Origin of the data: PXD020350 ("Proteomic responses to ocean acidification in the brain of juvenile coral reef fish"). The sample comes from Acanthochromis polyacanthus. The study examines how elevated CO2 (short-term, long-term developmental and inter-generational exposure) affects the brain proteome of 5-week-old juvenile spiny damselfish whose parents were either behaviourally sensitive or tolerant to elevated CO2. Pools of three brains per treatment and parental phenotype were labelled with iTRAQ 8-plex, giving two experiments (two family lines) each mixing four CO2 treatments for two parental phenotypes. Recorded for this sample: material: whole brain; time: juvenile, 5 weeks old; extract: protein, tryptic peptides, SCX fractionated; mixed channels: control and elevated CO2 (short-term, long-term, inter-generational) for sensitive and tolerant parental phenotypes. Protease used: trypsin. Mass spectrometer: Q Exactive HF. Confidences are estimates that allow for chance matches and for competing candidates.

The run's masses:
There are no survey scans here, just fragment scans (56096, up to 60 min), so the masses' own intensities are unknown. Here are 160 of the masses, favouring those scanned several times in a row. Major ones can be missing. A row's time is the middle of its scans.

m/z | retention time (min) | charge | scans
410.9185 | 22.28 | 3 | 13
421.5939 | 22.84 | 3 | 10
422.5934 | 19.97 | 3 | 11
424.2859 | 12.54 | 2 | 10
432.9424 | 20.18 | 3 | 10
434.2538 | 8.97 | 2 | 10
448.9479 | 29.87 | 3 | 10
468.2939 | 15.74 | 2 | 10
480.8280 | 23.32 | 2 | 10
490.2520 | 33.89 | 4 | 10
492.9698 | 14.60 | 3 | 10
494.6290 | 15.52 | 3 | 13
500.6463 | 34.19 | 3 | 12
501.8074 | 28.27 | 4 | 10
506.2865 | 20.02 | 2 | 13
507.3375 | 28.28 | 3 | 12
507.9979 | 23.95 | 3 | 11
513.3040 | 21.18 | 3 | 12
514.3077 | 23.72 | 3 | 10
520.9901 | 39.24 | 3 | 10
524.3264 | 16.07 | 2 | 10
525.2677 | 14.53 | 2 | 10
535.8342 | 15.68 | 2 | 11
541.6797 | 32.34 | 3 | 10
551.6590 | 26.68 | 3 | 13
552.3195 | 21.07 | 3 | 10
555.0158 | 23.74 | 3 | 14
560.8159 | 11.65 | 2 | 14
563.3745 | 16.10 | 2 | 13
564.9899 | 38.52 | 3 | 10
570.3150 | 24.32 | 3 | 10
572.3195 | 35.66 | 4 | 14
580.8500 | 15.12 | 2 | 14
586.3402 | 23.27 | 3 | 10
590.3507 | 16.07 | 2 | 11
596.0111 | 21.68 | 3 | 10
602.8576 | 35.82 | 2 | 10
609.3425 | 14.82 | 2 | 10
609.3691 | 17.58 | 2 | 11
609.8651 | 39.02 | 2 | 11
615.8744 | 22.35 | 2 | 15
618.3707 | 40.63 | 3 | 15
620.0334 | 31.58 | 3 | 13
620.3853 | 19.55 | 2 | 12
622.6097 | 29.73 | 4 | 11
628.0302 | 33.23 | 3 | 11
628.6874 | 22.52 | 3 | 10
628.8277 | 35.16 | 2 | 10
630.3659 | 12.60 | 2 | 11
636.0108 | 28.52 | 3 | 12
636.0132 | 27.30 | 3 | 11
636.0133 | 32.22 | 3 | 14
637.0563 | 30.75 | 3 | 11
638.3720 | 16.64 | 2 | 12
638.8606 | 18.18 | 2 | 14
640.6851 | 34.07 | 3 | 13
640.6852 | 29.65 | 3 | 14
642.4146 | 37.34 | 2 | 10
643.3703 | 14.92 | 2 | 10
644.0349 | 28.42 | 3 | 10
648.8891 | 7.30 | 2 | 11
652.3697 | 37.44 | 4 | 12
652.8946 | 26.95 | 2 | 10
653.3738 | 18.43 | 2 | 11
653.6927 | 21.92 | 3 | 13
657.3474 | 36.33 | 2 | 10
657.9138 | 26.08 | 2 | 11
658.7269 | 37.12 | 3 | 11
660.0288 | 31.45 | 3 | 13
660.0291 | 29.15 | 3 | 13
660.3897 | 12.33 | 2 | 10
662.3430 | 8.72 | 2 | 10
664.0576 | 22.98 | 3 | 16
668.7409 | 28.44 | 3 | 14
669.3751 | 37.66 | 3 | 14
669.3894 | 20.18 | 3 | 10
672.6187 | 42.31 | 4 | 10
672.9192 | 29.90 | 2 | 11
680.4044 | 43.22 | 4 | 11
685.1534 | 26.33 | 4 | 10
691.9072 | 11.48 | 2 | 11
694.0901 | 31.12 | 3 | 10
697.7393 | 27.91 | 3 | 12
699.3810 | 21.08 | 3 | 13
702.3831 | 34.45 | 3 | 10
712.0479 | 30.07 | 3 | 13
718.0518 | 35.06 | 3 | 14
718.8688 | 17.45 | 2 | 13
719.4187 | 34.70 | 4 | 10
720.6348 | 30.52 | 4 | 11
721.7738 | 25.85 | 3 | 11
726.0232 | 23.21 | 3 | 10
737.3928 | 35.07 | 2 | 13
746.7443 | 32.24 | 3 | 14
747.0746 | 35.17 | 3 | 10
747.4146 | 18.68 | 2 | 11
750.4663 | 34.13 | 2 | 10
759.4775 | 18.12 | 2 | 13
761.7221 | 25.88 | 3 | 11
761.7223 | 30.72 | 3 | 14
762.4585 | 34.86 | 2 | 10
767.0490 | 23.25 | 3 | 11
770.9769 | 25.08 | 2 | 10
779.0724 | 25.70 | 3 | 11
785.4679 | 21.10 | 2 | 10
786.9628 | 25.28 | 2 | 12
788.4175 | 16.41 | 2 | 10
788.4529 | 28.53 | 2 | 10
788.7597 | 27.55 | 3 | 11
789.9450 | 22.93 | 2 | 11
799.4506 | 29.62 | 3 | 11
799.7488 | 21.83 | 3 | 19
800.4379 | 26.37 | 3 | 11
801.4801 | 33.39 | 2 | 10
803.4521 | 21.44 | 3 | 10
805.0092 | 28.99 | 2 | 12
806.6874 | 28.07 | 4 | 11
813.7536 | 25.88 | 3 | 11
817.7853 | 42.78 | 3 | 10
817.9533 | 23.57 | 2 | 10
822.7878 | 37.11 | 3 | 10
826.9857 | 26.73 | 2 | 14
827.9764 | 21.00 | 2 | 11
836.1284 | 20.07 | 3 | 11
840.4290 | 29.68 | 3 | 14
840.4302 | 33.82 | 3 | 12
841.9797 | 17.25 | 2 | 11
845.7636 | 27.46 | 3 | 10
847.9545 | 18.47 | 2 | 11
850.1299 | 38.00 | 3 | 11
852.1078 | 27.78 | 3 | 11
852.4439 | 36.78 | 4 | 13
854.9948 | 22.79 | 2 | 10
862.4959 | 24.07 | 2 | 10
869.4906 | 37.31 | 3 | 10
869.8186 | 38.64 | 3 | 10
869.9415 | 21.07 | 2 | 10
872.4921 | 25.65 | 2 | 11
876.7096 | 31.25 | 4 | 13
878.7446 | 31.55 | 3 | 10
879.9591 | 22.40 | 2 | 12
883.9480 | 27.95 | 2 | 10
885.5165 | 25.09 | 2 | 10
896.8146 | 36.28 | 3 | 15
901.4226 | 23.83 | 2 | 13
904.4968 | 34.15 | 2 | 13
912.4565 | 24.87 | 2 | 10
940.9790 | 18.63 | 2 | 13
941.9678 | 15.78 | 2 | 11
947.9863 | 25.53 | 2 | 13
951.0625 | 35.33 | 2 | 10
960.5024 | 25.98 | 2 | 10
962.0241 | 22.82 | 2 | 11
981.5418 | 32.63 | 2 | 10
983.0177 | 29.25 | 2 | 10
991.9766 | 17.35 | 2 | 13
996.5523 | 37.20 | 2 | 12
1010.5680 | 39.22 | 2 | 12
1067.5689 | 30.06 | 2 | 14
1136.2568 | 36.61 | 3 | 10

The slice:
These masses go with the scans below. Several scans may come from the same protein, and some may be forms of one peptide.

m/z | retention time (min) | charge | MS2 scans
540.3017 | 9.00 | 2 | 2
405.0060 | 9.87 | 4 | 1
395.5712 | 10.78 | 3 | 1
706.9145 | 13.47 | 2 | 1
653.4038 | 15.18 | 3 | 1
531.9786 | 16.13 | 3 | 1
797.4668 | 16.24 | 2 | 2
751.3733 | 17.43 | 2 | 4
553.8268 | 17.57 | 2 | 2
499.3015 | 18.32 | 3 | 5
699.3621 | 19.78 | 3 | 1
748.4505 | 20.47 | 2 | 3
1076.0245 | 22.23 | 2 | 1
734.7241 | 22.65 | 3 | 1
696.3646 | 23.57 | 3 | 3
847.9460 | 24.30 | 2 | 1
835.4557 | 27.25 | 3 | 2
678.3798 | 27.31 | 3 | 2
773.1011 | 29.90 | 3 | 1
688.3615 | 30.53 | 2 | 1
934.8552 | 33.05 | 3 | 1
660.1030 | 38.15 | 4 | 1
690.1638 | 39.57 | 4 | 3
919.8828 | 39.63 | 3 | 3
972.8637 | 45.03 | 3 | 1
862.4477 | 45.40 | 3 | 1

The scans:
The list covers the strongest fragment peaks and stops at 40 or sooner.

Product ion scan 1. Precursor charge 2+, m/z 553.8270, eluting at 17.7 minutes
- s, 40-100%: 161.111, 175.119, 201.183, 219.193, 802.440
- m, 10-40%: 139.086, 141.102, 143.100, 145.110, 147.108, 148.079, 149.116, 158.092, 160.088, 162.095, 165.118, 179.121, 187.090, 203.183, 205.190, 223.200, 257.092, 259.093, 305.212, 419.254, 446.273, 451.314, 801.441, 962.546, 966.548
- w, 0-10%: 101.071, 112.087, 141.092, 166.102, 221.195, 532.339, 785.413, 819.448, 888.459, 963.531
Proposed sequence: [iTRAQ8plex]-NLESALR
Match confidence: 98%
Protein: Cytoplasmic dynein 1 heavy chain 1 (A0A3Q1GM75)
Peaks accounted for: 112.087 immonium R-NH3 | 158.092 y1-NH3+ | 175.119 y1+ | 305.212 tag ion | 419.254 b1+ | 446.273 y4+ | 532.339 b2+ | 801.441 b5-H2O+ | 819.448 b5+

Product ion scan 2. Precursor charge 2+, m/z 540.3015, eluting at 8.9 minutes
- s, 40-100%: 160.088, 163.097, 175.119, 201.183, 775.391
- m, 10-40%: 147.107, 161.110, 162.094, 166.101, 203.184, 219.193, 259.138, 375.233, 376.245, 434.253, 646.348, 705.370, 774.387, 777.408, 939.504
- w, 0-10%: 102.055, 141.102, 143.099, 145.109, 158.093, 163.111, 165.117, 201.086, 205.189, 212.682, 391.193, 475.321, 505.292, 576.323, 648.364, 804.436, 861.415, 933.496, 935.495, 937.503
Proposed sequence: [iTRAQ8plex]-EAAEVTR
Match confidence: 85%
Protein: Cytoplasmic dynein 1 heavy chain 1 (A0A3Q1GM75)
Peaks accounted for: 102.055 immonium E | 158.093 y1-NH3+ | 175.119 y1+ | 259.138 y2-NH3+ | 375.233 y3+ | 434.253 b1+ | 505.292 b2+ | 576.323 b3+ | 646.348 y6+ | 705.370 b4+ | 804.436 b5+

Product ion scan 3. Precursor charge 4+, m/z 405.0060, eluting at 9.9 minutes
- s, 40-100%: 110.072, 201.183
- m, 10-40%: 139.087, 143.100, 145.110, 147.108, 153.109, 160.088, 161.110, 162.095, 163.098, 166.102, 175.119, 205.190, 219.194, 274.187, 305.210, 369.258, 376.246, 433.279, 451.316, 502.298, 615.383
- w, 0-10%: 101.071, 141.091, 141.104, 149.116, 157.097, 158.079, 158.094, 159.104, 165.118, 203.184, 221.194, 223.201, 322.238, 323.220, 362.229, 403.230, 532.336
Proposed sequence: [iTRAQ8plex]-K[iTRAQ8plex]QHLVEVR
Match confidence: 99%
Protein: Cytoplasmic dynein 1 heavy chain 1 (A0A3Q1GM75)
Peaks accounted for: 101.071 immonium Q | 110.072 immonium H | 158.094 y1-NH3+ | 175.119 y1+ | 274.187 y2+ | 305.210 tag ion | 369.258 b1++ | 403.230 y3+ | 502.298 y4+ | 615.383 y5+

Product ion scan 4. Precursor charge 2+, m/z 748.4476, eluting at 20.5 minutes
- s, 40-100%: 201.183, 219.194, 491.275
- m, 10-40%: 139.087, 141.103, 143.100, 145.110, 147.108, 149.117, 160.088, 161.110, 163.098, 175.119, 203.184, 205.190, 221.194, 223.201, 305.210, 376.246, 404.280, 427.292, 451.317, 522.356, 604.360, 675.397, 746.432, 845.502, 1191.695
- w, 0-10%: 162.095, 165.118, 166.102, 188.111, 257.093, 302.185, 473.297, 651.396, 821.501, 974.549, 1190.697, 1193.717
Proposed sequence: [iTRAQ8plex]-ADLAAVEAK[iTRAQ8plex]
Match confidence: 99%
Protein: Cytoplasmic dynein 1 heavy chain 1 (A0A3Q1GM75)
Peaks accounted for: 305.210 tag ion | 376.246 b1+ | 451.317 y1+ | 491.275 b2+ | 522.356 y2+ | 604.360 b3+ | 651.396 y3+ | 675.397 b4+ | 746.432 b5+ | 821.501 y5+ | 845.502 b6+ | 974.549 b7+

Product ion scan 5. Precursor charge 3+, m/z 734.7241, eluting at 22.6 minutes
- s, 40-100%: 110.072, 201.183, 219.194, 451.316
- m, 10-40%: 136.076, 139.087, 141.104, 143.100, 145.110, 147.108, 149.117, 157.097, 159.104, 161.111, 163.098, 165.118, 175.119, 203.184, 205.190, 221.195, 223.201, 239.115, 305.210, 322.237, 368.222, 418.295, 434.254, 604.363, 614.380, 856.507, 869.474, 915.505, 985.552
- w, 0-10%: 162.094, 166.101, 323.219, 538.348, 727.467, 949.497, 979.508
Proposed sequence: [iTRAQ8plex]-EGLM[Oxidation]LDTHEELYK[iTRAQ8plex]
Match confidence: 99%
Protein: Cytoplasmic dynein 1 heavy chain 1 (A0A3Q1GM75)
Peaks accounted for: 110.072 immonium H | 136.076 immonium Y | 305.210 tag ion | 434.254 b1+ | 451.316 y1+ | 604.363 b3+ | 614.380 y2+ | 727.467 y3+ | 856.507 y4+ | 915.505 b6-CH4SO+ | 979.508 b6+ | 985.552 y5+

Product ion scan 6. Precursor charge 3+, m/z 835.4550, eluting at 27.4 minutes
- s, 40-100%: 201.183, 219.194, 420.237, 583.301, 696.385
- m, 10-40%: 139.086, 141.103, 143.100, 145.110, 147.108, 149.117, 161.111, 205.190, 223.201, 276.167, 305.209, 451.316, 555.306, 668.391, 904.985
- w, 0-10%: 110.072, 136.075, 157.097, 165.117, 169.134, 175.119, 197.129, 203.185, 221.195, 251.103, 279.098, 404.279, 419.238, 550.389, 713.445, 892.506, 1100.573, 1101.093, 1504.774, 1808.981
Proposed sequence: [iTRAQ8plex]-DYIPVEQEELRDYVK[iTRAQ8plex]
Match confidence: 99%
Protein: Cytoplasmic dynein 1 heavy chain 1 (A0A3Q1GM75)
Peaks accounted for: 136.075 immonium Y | 305.209 tag ion | 420.237 b1+ | 451.316 y1+ | 550.389 y2+ | 555.306 a2+ | 583.301 b2+ | 668.391 a3+ | 696.385 b3+ | 713.445 y3+ | 892.506 b5+ | 904.985 y12++

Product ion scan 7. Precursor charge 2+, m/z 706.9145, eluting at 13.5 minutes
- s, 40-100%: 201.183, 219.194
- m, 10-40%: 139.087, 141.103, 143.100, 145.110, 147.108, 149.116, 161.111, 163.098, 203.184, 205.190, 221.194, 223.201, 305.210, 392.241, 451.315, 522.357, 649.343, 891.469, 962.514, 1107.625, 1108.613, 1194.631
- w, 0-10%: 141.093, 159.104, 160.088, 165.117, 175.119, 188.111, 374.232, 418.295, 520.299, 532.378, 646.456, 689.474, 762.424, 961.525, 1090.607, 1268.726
Proposed sequence: [iTRAQ8plex]-SQELEAK[iTRAQ8plex]
Match confidence: 99%
Protein: Cytoplasmic dynein 1 heavy chain 1 (A0A3Q1GM75)
Peaks accounted for: 305.210 tag ion | 374.232 y4-NH3++ | 392.241 b1+ | 451.315 y1+ | 520.299 b2+ | 522.357 y2+ | 649.343 b3+ | 762.424 b4+ | 891.469 b5+ | 962.514 b6+

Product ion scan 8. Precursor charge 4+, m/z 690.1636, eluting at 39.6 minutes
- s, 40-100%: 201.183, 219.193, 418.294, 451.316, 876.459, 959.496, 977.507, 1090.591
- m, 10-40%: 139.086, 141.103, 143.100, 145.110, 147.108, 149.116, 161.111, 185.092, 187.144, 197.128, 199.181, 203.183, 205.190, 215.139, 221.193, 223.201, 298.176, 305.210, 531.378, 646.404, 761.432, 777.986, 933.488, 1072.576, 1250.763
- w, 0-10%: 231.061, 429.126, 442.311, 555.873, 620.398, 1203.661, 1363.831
Proposed sequence: [iTRAQ8plex]-ILDDDTIITTLENLK[iTRAQ8plex]K[iTRAQ8plex]
Match confidence: 99%
Protein: Cytoplasmic dynein 1 heavy chain 1 (A0A3Q1GM75)
Peaks accounted for: 187.144 int. TI-CO | 197.128 int. TI-H2O | 215.139 int. TI | 231.061 int. DD | 305.210 tag ion | 418.294 b1+ | 442.311 y2++ | 451.316 y1+ | 531.378 b2+ | 555.873 y4++ | 620.398 y5++ | 646.404 b3+ | 761.432 b4+ | 777.986 y8++ | 876.459 b5+ | 959.496 b6-H2O+ | 977.507 b6+ | 1072.576 b7-H2O+ | 1090.591 b7+ | 1203.661 b8+

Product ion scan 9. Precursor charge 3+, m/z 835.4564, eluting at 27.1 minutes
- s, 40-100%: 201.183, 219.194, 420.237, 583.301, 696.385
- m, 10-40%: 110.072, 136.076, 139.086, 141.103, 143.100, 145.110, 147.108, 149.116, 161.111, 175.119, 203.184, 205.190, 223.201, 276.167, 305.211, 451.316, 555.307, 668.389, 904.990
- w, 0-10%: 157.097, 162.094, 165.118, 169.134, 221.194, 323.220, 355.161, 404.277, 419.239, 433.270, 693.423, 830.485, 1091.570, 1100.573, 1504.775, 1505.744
Same precursor as scan 6 and at about the same time. The peaks in common include scan 6's b1+, b2+, b3+, y1+ and y12++.
Proposed sequence: [iTRAQ8plex]-DYIPVEQEELRDYVK[iTRAQ8plex]
Match confidence: 90%
Protein: Cytoplasmic dynein 1 heavy chain 1 (A0A3Q1GM75)
Peaks accounted for: 136.076 immonium Y | 305.211 tag ion | 420.237 b1+ | 451.316 y1+ | 555.307 a2+ | 583.301 b2+ | 668.389 a3+ | 696.385 b3+ | 904.990 y12++

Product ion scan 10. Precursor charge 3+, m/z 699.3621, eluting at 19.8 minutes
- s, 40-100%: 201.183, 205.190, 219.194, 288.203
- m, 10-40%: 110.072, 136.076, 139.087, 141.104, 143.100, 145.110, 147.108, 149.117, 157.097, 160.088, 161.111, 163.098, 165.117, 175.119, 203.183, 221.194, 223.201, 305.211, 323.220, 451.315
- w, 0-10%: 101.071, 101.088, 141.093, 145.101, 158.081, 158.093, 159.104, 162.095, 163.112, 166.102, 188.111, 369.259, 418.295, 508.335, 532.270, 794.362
Proposed sequence: [iTRAQ8plex]-K[iTRAQ8plex]YTGEDFDEDLR
Match confidence: 90%
Protein: Cytoplasmic dynein 1 heavy chain 1 (A0A3Q1GM75)
Peaks accounted for: 136.076 immonium Y | 158.093 y1-NH3+ | 175.119 y1+ | 288.203 y2+ | 305.211 tag ion | 369.259 b1++ | 532.270 y4+ | 794.362 y6+

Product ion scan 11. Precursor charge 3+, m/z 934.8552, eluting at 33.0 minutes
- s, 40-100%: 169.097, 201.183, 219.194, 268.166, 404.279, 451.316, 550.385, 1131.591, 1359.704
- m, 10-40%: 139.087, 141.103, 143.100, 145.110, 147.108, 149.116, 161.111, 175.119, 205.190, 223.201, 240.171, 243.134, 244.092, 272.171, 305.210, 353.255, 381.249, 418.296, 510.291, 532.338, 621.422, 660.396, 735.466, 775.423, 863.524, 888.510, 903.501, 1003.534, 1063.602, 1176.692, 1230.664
Proposed sequence: [iTRAQ8plex]-VQQDLDQVEPAVIEAQNAVK[iTRAQ8plex]
Match confidence: 99%
Protein: Cytoplasmic dynein 1 heavy chain 1 (A0A3Q1GM75)
Peaks accounted for: 141.103 int. PA-CO | 169.097 int. PA | 243.134 int. IE | 244.092 int. QD | 268.166 int. PAV | 305.210 tag ion | 381.249 int. PAVI | 404.279 b1+ | 451.316 y1+ | 510.291 int. PAVIE | 532.338 b2+ | 550.385 y2+ | 621.422 y3+ | 660.396 b3+ | 735.466 y4+ | 775.423 b4+ | 863.524 y5+ | 888.510 b5+ | 1003.534 b6+ | 1063.602 y7+ | 1131.591 b7+ | 1176.692 y8+ | 1230.664 b8+ | 1359.704 b9+

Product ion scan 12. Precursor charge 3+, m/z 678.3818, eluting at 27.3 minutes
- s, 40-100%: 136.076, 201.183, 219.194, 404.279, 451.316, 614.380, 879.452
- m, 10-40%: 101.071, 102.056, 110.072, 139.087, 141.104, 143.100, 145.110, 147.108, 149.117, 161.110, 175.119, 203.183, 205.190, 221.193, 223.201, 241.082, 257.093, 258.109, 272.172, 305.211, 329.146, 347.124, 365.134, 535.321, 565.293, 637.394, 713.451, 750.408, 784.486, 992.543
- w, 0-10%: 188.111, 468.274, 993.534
Proposed sequence: [iTRAQ8plex]-VMSQEIQEAVYK[iTRAQ8plex]
Match confidence: 90%
Protein: Cytoplasmic dynein 1 heavy chain 1 (A0A3Q1GM75)
Peaks accounted for: 101.071 immonium Q | 102.056 immonium E | 136.076 immonium Y | 305.211 tag ion | 329.146 int. QEA | 404.279 b1+ | 451.316 y1+ | 535.321 b2+ | 614.380 y2+ | 713.451 y3+ | 750.408 b4+ | 784.486 y4+ | 879.452 b5+ | 992.543 b6+

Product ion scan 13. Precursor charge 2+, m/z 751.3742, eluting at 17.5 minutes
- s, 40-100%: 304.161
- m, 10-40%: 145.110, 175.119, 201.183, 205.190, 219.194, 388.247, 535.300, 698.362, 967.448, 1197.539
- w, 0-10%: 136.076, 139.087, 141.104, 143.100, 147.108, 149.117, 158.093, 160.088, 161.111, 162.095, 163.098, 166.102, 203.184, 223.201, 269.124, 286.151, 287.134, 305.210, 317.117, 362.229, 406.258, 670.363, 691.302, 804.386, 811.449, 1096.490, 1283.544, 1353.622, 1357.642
Proposed sequence: [iTRAQ8plex]-TEYLSNADER
Match confidence: 99%
Protein: Cytoplasmic dynein 1 heavy chain 1 (A0A3Q1GM75)
Peaks accounted for: 136.076 immonium Y | 158.093 y1-NH3+ | 175.119 y1+ | 286.151 y2-H2O+ | 287.134 y2-NH3+ | 304.161 y2+ | 305.210 tag ion | 406.258 b1+ | 535.300 b2+ | 670.363 a3+ | 691.302 y6+ | 698.362 b3+ | 804.386 y7+ | 811.449 b4+ | 967.448 y8+ | 1096.490 y9+

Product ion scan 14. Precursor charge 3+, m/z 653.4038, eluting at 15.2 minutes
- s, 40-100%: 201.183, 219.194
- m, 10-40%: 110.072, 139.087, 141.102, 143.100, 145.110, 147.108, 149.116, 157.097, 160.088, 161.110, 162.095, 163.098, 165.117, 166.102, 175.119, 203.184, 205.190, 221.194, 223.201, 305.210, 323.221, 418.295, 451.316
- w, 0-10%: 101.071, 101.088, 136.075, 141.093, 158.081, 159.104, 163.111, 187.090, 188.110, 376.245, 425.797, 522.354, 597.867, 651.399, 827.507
Proposed sequence: [iTRAQ8plex]-IK[iTRAQ8plex]SQELEAK[iTRAQ8plex]
Match confidence: 90%
Protein: Cytoplasmic dynein 1 heavy chain 1 (A0A3Q1GM75)
Peaks accounted for: 101.071 immonium Q | 305.210 tag ion | 418.295 b1+ | 425.797 b2++ | 451.316 y1+ | 522.354 y2+ | 597.867 b5++ | 651.399 y3+

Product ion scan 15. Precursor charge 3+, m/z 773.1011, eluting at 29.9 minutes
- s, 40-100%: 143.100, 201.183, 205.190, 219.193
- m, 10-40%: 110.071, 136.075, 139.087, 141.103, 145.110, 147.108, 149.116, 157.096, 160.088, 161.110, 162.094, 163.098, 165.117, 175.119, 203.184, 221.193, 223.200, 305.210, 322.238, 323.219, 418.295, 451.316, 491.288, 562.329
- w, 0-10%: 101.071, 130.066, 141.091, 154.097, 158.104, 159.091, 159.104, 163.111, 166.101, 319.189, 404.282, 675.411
Proposed sequence: [iTRAQ8plex]-WAIAQLNYADM[Oxidation]LK[iTRAQ8plex]R
Match confidence: 90%
Protein: Cytoplasmic dynein 1 heavy chain 1 (A0A3Q1GM75)
Peaks accounted for: 101.071 immonium Q | 136.075 immonium Y | 159.091 immonium W | 175.119 y1+ | 491.288 b1+ | 562.329 b2+ | 675.411 b3+

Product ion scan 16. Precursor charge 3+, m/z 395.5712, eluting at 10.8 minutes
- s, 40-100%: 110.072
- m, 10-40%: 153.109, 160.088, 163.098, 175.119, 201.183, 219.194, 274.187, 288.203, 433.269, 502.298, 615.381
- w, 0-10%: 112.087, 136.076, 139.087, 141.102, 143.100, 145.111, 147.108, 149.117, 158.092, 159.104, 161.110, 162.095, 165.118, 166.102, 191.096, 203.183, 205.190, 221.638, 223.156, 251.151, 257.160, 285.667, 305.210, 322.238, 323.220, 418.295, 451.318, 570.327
Relative to scan 3, this peptide measures about 432.30 Da lighter. Shared peaks include that scan's y1+, y2+, y4+ and y5+.
Proposed sequence: [iTRAQ8plex]-QHLVEVR
Match confidence: 99%
Protein: Cytoplasmic dynein 1 heavy chain 1 (A0A3Q1GM75)
Peaks accounted for: 110.072 immonium H | 112.087 immonium R-NH3 | 158.092 y1-NH3+ | 175.119 y1+ | 223.156 int. HL-CO | 251.151 int. HL | 257.160 y2-NH3+ | 274.187 y2+ | 285.667 b2++ | 305.210 tag ion | 433.269 b1+ | 502.298 y4+ | 570.327 b2+ | 615.381 y5+

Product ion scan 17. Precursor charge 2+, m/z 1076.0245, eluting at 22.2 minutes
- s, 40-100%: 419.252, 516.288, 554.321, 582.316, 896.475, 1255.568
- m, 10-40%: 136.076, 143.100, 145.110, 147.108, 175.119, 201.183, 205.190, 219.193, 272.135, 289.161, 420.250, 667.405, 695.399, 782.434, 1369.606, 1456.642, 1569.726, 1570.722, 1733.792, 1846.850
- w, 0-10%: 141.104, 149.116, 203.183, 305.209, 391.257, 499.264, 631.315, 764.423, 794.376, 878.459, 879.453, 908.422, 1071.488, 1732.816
Proposed sequence: [iTRAQ8plex]-NYLSNPSYNYDQVNR
Match confidence: 99%
Protein: Cytoplasmic dynein 1 heavy chain 1 (A0A3Q1GM75)
Peaks accounted for: 136.076 immonium Y | 175.119 y1+ | 272.135 y2-NH3+ | 289.161 y2+ | 391.257 a1+ | 419.252 b1+ | 499.264 y4-NH3+ | 516.288 y4+ | 554.321 a2+ | 582.316 b2+ | 631.315 y5+ | 667.405 a3+ | 695.399 b3+ | 764.423 b4-H2O+ | 782.434 b4+ | 794.376 y6+ | 878.459 b5-H2O+ | 879.453 b5-NH3+ | 896.475 b5+ | 908.422 y7+ | 1071.488 y8+ | 1255.568 y10+ | 1369.606 y11+ | 1456.642 y12+ | 1569.726 y13+ | 1570.722 y13+ isotope

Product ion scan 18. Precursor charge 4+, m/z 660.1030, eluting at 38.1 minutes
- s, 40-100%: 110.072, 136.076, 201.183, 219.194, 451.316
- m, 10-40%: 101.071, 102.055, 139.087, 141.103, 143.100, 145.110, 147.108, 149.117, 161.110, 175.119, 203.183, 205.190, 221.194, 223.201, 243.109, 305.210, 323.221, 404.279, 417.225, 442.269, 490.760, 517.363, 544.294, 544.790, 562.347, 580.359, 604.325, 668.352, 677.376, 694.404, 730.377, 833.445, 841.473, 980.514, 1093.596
Proposed sequence: [iTRAQ8plex]-HYLDFINQYANLFNEK[iTRAQ8plex]
Match confidence: 99%
Protein: Cytoplasmic dynein 1 heavy chain 1 (A0A3Q1GM75)
Peaks accounted for: 101.071 immonium Q | 102.055 immonium E | 110.072 immonium H | 136.076 immonium Y | 243.109 int. NQ | 305.210 tag ion | 417.225 b4++ | 442.269 b1+ | 451.316 y1+ | 490.760 b5++ | 562.347 y2-H2O+ | 580.359 y2+ | 604.325 b7++ | 668.352 b8++ | 677.376 y3-NH3+ | 694.404 y3+ | 833.445 b4+ | 841.473 y4+ | 980.514 b5+ | 1093.596 b6+

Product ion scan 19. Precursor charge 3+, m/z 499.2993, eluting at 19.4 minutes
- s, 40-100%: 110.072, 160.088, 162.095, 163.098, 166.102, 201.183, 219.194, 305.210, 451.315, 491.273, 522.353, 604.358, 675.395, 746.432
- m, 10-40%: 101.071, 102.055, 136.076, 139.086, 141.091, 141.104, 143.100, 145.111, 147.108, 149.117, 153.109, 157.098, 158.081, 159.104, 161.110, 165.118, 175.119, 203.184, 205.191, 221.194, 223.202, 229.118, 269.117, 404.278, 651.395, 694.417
The same neutral mass as scan 4, at another charge. Recurring here: that scan's b2+, b3+, b4+, b5+, y1+, y2+ and y3+.
Proposed sequence: [iTRAQ8plex]-ADLAAVEAK[iTRAQ8plex]
Match confidence: 90%
Protein: Cytoplasmic dynein 1 heavy chain 1 (A0A3Q1GM75)
Peaks accounted for: 102.055 immonium E | 305.210 tag ion | 451.315 y1+ | 491.273 b2+ | 522.353 y2+ | 604.358 b3+ | 651.395 y3+ | 675.395 b4+ | 746.432 b5+

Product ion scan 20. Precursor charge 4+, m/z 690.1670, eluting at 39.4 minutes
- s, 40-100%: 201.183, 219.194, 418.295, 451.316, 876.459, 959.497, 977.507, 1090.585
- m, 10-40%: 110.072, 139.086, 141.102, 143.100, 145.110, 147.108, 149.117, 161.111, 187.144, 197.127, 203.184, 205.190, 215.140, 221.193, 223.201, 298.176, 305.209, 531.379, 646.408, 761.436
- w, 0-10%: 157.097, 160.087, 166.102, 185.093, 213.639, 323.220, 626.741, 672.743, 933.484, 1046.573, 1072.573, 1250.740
The same precursor as scan 8 and at about the same time. The peaks in common include that scan's b1+, b2+, b3+, b4+, b5+, b6+, b7+ and y1+.
Proposed sequence: [iTRAQ8plex]-ILDDDTIITTLENLK[iTRAQ8plex]K[iTRAQ8plex]
Match confidence: 99%
Protein: Cytoplasmic dynein 1 heavy chain 1 (A0A3Q1GM75)
Peaks accounted for: 187.144 int. TI-CO | 197.127 int. TI-H2O | 215.140 int. TI | 305.209 tag ion | 418.295 b1+ | 451.316 y1+ | 531.379 b2+ | 646.408 b3+ | 761.436 b4+ | 876.459 b5+ | 959.497 b6-H2O+ | 977.507 b6+ | 1072.573 b7-H2O+ | 1090.585 b7+

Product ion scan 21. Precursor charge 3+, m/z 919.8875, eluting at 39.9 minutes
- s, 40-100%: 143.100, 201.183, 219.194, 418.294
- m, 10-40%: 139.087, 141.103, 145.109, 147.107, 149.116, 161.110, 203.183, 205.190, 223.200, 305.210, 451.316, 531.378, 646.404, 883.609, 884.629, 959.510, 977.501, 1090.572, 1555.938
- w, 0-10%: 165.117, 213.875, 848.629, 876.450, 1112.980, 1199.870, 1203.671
The same neutral mass as scan 20, in a different charge state and at about the same time. Recurring here: that scan's b1+, b2+, b3+, b5+, b6+ and y1+.
Proposed sequence: [iTRAQ8plex]-ILDDDTIITTLENLK[iTRAQ8plex]K[iTRAQ8plex]
Match confidence: 99%
Protein: Cytoplasmic dynein 1 heavy chain 1 (A0A3Q1GM75)
Peaks accounted for: 305.210 tag ion | 418.294 b1+ | 451.316 y1+ | 531.378 b2+ | 646.404 b3+ | 876.450 b5+ | 883.609 y2+ | 977.501 b6+ | 1203.671 b8+

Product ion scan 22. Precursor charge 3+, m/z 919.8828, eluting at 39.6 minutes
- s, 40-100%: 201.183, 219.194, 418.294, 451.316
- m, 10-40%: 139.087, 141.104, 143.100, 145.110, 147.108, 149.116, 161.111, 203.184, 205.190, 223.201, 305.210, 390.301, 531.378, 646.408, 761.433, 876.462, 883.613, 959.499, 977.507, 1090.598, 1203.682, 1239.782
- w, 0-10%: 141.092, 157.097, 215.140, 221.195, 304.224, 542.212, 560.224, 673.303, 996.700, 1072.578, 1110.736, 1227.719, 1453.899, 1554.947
Same neutral mass as scan 8, at another charge and at about the same time. Recurring here: scan 8's b2+, b3+, b4+, b5+, b6+, b7+, b8+ and y1+.
Proposed sequence: [iTRAQ8plex]-ILDDDTIITTLENLK[iTRAQ8plex]K[iTRAQ8plex]
Match confidence: 99%
Protein: Cytoplasmic dynein 1 heavy chain 1 (A0A3Q1GM75)
Peaks accounted for: 215.140 int. TI | 305.210 tag ion | 390.301 a1+ | 418.294 b1+ | 451.316 y1+ | 531.378 b2+ | 646.408 b3+ | 761.433 b4+ | 876.462 b5+ | 883.613 y2+ | 959.499 b6-H2O+ | 977.507 b6+ | 996.700 y3+ | 1072.578 b7-H2O+ | 1090.598 b7+ | 1110.736 y4+ | 1203.682 b8+ | 1239.782 y5+ | 1453.899 y7+ | 1554.947 y8+

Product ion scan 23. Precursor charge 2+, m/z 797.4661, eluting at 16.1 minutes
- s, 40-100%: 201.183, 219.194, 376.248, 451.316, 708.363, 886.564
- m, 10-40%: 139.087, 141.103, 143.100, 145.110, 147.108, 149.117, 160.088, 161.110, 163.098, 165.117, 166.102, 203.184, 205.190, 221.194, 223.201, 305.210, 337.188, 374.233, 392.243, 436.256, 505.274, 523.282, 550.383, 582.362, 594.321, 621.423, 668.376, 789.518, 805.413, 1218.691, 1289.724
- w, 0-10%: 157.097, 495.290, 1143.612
Proposed sequence: [iTRAQ8plex]-SMANPPAAVK[iTRAQ8plex]
Match confidence: 99%
Protein: Cytoplasmic dynein 1 heavy chain 1 (A0A3Q1GM75)
Peaks accounted for: 305.210 tag ion | 337.188 int. PPAA | 392.243 b1+ | 436.256 int. PPAAV | 451.316 y1+ | 495.290 a2+ | 505.274 b2-H2O+ | 523.282 b2+ | 550.383 y2+ | 594.321 b3+ | 621.423 y3+ | 708.363 b4+ | 789.518 y5+ | 805.413 b5+ | 886.564 y6+ | 1143.612 b9+

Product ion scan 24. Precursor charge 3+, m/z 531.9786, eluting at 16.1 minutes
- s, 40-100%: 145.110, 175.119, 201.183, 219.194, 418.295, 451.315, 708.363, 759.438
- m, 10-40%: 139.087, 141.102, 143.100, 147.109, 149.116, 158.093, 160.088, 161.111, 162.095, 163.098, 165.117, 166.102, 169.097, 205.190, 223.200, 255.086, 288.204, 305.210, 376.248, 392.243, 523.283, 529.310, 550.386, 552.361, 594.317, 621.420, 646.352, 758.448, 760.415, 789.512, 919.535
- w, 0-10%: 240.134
Same neutral mass as scan 23, in a different charge state and at about the same time. The peaks in common include that scan's b1+, b2+, b3+, b4+, y1+, y2+, y3+ and y5+.
Proposed sequence: [iTRAQ8plex]-SMANPPAAVK[iTRAQ8plex]
Match confidence: 99%
Protein: Cytoplasmic dynein 1 heavy chain 1 (A0A3Q1GM75)
Peaks accounted for: 240.134 int. PAA | 305.210 tag ion | 392.243 b1+ | 451.315 y1+ | 523.283 b2+ | 550.386 y2+ | 594.317 b3+ | 621.420 y3+ | 708.363 b4+ | 789.512 y5+

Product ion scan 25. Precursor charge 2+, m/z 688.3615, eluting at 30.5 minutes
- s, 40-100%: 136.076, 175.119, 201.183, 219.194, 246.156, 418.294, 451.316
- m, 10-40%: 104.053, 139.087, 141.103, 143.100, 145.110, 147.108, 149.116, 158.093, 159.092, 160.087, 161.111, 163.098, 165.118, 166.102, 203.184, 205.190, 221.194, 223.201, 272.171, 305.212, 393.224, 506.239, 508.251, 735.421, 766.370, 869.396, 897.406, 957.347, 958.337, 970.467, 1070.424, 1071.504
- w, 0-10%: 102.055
Proposed sequence: [iTRAQ8plex]-TSFLDDAFR
Match confidence: 99%
Protein: Cytoplasmic dynein 1 heavy chain 1 (A0A3Q1GM75)
Peaks accounted for: 158.093 y1-NH3+ | 175.119 y1+ | 305.212 tag ion | 393.224 y3+ | 508.251 y4+ | 735.421 b4-H2O+ | 970.467 y8+

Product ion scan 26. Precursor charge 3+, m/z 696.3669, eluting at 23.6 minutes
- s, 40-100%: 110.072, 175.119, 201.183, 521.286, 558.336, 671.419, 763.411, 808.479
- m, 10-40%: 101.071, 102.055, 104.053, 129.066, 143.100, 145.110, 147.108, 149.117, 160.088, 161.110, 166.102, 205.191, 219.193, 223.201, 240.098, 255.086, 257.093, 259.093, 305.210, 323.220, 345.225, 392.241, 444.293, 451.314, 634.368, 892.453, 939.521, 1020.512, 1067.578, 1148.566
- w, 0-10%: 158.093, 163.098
Proposed sequence: [iTRAQ8plex]-SELEEQQMHLNVGLR
Match confidence: 99%
Protein: Cytoplasmic dynein 1 heavy chain 1 (A0A3Q1GM75)
Peaks accounted for: 101.071 immonium Q | 102.055 immonium E | 104.053 immonium M | 110.072 immonium H | 158.093 y1-NH3+ | 175.119 y1+ | 259.093 int. EE | 305.210 tag ion | 345.225 y3+ | 392.241 b1+ | 444.293 y4+ | 521.286 b2+ | 558.336 y5+ | 634.368 b3+ | 671.419 y6+ | 763.411 b4+ | 808.479 y7+ | 892.453 b5+ | 939.521 y8+ | 1020.512 b6+ | 1067.578 y9+ | 1148.566 b7+

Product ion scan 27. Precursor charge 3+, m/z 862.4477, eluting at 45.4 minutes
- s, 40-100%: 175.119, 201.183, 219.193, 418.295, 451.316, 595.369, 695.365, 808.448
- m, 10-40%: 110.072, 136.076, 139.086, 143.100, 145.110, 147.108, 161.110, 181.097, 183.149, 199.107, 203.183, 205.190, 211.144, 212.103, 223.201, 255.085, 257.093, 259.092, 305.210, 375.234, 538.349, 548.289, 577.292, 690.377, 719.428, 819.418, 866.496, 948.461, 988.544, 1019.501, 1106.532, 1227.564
Proposed sequence: [iTRAQ8plex]-ENFIPTIVNFSAEEISDSIR
Match confidence: 99%
Protein: Cytoplasmic dynein 1 heavy chain 1 (A0A3Q1GM75)
Peaks accounted for: 175.119 y1+ | 305.210 tag ion | 375.234 y3+ | 577.292 y5+ | 690.377 y6+ | 695.365 b3+ | 808.448 b4+ | 819.418 y7+ | 948.461 y8+ | 988.544 b6-H2O+ | 1019.501 y9+ | 1106.532 y10+

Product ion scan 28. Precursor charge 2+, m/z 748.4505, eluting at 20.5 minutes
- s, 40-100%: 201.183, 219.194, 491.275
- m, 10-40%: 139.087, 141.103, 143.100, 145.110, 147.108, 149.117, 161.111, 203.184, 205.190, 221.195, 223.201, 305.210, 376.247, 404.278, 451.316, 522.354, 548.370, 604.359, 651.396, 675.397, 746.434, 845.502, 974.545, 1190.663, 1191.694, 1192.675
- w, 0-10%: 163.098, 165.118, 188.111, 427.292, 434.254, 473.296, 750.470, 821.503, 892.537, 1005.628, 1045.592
The same precursor as scan 4 and at about the same time. Shared peaks include that scan's b4+, b5+, b6+, b7+, y1+, y2+, y3+ and y5+.
Proposed sequence: [iTRAQ8plex]-ADLAAVEAK[iTRAQ8plex]
Match confidence: 99%
Protein: Cytoplasmic dynein 1 heavy chain 1 (A0A3Q1GM75)
Peaks accounted for: 305.210 tag ion | 376.247 b1+ | 451.316 y1+ | 491.275 b2+ | 522.354 y2+ | 604.359 b3+ | 651.396 y3+ | 675.397 b4+ | 746.434 b5+ | 750.470 y4+ | 821.503 y5+ | 845.502 b6+ | 892.537 y6+ | 974.545 b7+ | 1005.628 y7+ | 1045.592 b8+

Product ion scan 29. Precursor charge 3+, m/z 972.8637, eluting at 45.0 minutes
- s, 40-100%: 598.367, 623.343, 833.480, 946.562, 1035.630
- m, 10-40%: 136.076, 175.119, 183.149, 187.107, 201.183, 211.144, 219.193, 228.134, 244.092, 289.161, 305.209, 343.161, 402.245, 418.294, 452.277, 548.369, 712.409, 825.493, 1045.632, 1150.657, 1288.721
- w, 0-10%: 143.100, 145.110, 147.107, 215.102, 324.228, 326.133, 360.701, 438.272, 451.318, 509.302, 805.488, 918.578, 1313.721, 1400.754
Proposed sequence: [iTRAQ8plex]-FGNPLLVQDVESYDPILNPVLNR
Match confidence: 99%
Protein: Cytoplasmic dynein 1 heavy chain 1 (A0A3Q1GM75)
Peaks accounted for: 136.076 immonium Y | 175.119 y1+ | 183.149 int. PL-CO | 187.107 int. DV-CO | 211.144 int. PL | 215.102 int. DV | 228.134 int. VQ | 244.092 int. QD | 289.161 y2+ | 324.228 int. PLL | 343.161 int. VQD | 402.245 y3+ | 438.272 int. NPLL | 452.277 b1+ | 509.302 b2+ | 598.367 y5+ | 623.343 b3+ | 712.409 y6+ | 805.488 a5+ | 825.493 y7+ | 833.480 b5+ | 946.562 b6+ | 1035.630 y9+ | 1045.632 b7+ | 1150.657 y10+ | 1288.721 b9+ | 1313.721 y11+ | 1400.754 y12+

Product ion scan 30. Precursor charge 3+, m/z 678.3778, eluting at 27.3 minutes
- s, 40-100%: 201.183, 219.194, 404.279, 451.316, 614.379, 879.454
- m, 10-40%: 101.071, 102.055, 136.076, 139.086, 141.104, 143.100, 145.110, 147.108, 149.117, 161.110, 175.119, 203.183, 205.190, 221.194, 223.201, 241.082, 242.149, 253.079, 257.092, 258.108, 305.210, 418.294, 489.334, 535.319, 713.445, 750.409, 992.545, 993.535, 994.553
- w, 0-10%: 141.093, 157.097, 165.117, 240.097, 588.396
Same precursor as scan 12 and at about the same time. Shared peaks include that scan's b1+, b2+, b4+, b5+, y1+, y2+ and y3+.
Proposed sequence: [iTRAQ8plex]-VMSQEIQEAVYK[iTRAQ8plex]
Match confidence: 99%
Protein: Cytoplasmic dynein 1 heavy chain 1 (A0A3Q1GM75)
Peaks accounted for: 101.071 immonium Q | 102.055 immonium E | 136.076 immonium Y | 305.210 tag ion | 404.279 b1+ | 451.316 y1+ | 535.319 b2+ | 614.379 y2+ | 713.445 y3+ | 750.409 b4+ | 879.454 b5+

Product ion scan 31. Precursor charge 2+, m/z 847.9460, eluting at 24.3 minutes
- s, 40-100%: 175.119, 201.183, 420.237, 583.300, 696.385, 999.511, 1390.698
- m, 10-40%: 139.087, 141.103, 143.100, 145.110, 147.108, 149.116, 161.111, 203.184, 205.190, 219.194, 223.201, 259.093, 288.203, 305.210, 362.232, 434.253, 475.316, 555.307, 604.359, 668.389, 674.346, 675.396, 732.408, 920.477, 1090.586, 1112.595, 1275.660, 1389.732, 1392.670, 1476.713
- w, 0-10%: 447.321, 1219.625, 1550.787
Against scan 6, this peptide measures about 809.47 Da lighter. Shared peaks include that scan's b1+, b2+ and b3+.
Proposed sequence: [iTRAQ8plex]-DYIPVEQEELR
Match confidence: 99%
Protein: Cytoplasmic dynein 1 heavy chain 1 (A0A3Q1GM75)
Peaks accounted for: 175.119 y1+ | 259.093 int. EE | 288.203 y2+ | 305.210 tag ion | 420.237 b1+ | 555.307 a2+ | 583.300 b2+ | 668.389 a3+ | 674.346 y5+ | 696.385 b3+ | 999.511 y8+ | 1112.595 y9+ | 1275.660 y10+
Looks chimeric with: [iTRAQ8plex]-GIEAVGGSLSVASSR [z=2] - 475.316 b2+ | 604.359 b3+ | 675.396 b4+ | 920.477 y10+ | 1090.586 y12+ | 1219.625 y13+

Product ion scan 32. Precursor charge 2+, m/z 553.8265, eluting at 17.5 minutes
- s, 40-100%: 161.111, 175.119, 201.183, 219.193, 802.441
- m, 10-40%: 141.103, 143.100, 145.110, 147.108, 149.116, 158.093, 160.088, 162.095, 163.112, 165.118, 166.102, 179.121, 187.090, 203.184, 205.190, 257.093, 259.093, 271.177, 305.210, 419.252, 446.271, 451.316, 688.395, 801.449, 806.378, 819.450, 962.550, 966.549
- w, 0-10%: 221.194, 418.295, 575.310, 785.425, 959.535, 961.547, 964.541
The same precursor as scan 1 and at about the same time. Recurring here: scan 1's b1+, b5+, y1+ and y4+.
Proposed sequence: [iTRAQ8plex]-NLESALR
Match confidence: 99%
Protein: Cytoplasmic dynein 1 heavy chain 1 (A0A3Q1GM75)
Peaks accounted for: 158.093 y1-NH3+ | 175.119 y1+ | 271.177 y2-NH3+ | 305.210 tag ion | 419.252 b1+ | 446.271 y4+ | 575.310 y5+ | 688.395 y6+ | 801.449 b5-H2O+ | 819.450 b5+

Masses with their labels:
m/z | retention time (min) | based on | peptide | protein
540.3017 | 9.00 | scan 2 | [iTRAQ8plex]-EAAEVTR | Cytoplasmic dynein 1 heavy chain 1 (A0A3Q1GM75)
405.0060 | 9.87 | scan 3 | [iTRAQ8plex]-K[iTRAQ8plex]QHLVEVR | Cytoplasmic dynein 1 heavy chain 1 (A0A3Q1GM75)
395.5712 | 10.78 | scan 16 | [iTRAQ8plex]-QHLVEVR | Cytoplasmic dynein 1 heavy chain 1 (A0A3Q1GM75)
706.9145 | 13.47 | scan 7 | [iTRAQ8plex]-SQELEAK[iTRAQ8plex] | Cytoplasmic dynein 1 heavy chain 1 (A0A3Q1GM75)
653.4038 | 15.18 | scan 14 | [iTRAQ8plex]-IK[iTRAQ8plex]SQELEAK[iTRAQ8plex] | Cytoplasmic dynein 1 heavy chain 1 (A0A3Q1GM75)
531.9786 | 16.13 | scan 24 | [iTRAQ8plex]-SMANPPAAVK[iTRAQ8plex] | Cytoplasmic dynein 1 heavy chain 1 (A0A3Q1GM75)
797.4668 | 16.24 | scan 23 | [iTRAQ8plex]-SMANPPAAVK[iTRAQ8plex] | Cytoplasmic dynein 1 heavy chain 1 (A0A3Q1GM75)
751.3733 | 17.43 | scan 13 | [iTRAQ8plex]-TEYLSNADER | Cytoplasmic dynein 1 heavy chain 1 (A0A3Q1GM75)
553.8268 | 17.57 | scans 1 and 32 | [iTRAQ8plex]-NLESALR | Cytoplasmic dynein 1 heavy chain 1 (A0A3Q1GM75)
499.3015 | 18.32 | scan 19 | [iTRAQ8plex]-ADLAAVEAK[iTRAQ8plex] | Cytoplasmic dynein 1 heavy chain 1 (A0A3Q1GM75)
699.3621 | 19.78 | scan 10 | [iTRAQ8plex]-K[iTRAQ8plex]YTGEDFDEDLR | Cytoplasmic dynein 1 heavy chain 1 (A0A3Q1GM75)
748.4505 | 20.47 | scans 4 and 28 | [iTRAQ8plex]-ADLAAVEAK[iTRAQ8plex] | Cytoplasmic dynein 1 heavy chain 1 (A0A3Q1GM75)
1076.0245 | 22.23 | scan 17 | [iTRAQ8plex]-NYLSNPSYNYDQVNR | Cytoplasmic dynein 1 heavy chain 1 (A0A3Q1GM75)
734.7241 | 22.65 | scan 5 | [iTRAQ8plex]-EGLM[Oxidation]LDTHEELYK[iTRAQ8plex] | Cytoplasmic dynein 1 heavy chain 1 (A0A3Q1GM75)
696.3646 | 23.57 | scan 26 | [iTRAQ8plex]-SELEEQQMHLNVGLR | Cytoplasmic dynein 1 heavy chain 1 (A0A3Q1GM75)
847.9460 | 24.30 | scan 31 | [iTRAQ8plex]-DYIPVEQEELR | Cytoplasmic dynein 1 heavy chain 1 (A0A3Q1GM75)
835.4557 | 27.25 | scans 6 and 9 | [iTRAQ8plex]-DYIPVEQEELRDYVK[iTRAQ8plex] | Cytoplasmic dynein 1 heavy chain 1 (A0A3Q1GM75)
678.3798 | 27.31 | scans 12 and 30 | [iTRAQ8plex]-VMSQEIQEAVYK[iTRAQ8plex] | Cytoplasmic dynein 1 heavy chain 1 (A0A3Q1GM75)
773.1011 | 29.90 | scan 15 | [iTRAQ8plex]-WAIAQLNYADM[Oxidation]LK[iTRAQ8plex]R | Cytoplasmic dynein 1 heavy chain 1 (A0A3Q1GM75)
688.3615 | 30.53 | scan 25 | [iTRAQ8plex]-TSFLDDAFR | Cytoplasmic dynein 1 heavy chain 1 (A0A3Q1GM75)
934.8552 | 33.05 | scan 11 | [iTRAQ8plex]-VQQDLDQVEPAVIEAQNAVK[iTRAQ8plex] | Cytoplasmic dynein 1 heavy chain 1 (A0A3Q1GM75)
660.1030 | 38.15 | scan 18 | [iTRAQ8plex]-HYLDFINQYANLFNEK[iTRAQ8plex] | Cytoplasmic dynein 1 heavy chain 1 (A0A3Q1GM75)
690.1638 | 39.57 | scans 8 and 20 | [iTRAQ8plex]-ILDDDTIITTLENLK[iTRAQ8plex]K[iTRAQ8plex] | Cytoplasmic dynein 1 heavy chain 1 (A0A3Q1GM75)
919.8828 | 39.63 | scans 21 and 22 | [iTRAQ8plex]-ILDDDTIITTLENLK[iTRAQ8plex]K[iTRAQ8plex] | Cytoplasmic dynein 1 heavy chain 1 (A0A3Q1GM75)
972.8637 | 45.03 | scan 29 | [iTRAQ8plex]-FGNPLLVQDVESYDPILNPVLNR | Cytoplasmic dynein 1 heavy chain 1 (A0A3Q1GM75)
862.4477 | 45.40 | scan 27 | [iTRAQ8plex]-ENFIPTIVNFSAEEISDSIR | Cytoplasmic dynein 1 heavy chain 1 (A0A3Q1GM75)

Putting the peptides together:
- Scans 1, 2, 3, 4, 5, 6, 7, 8, 9, 10, 11, 12, 13, 14, 15, 16, 17, 18, 19, 20, 21, 22, 23, 24, 25, 26, 27, 28, 29, 30, 31 and 32: 23 peptides of Cytoplasmic dynein 1 heavy chain 1 (A0A3Q1GM75). These scans cover residues 2870-2884, 2956-2967, 3030-3042, 3165-3180, 3182-3196, 3214-3222, 3245-3256, 3268-3287, 3291-3308, 3335-3354, 3360-3374, 3385-3398, 3453-3461, 3540-3549, 3602-3610, 3612-3641 and 3750-3772 of its 4612 residues.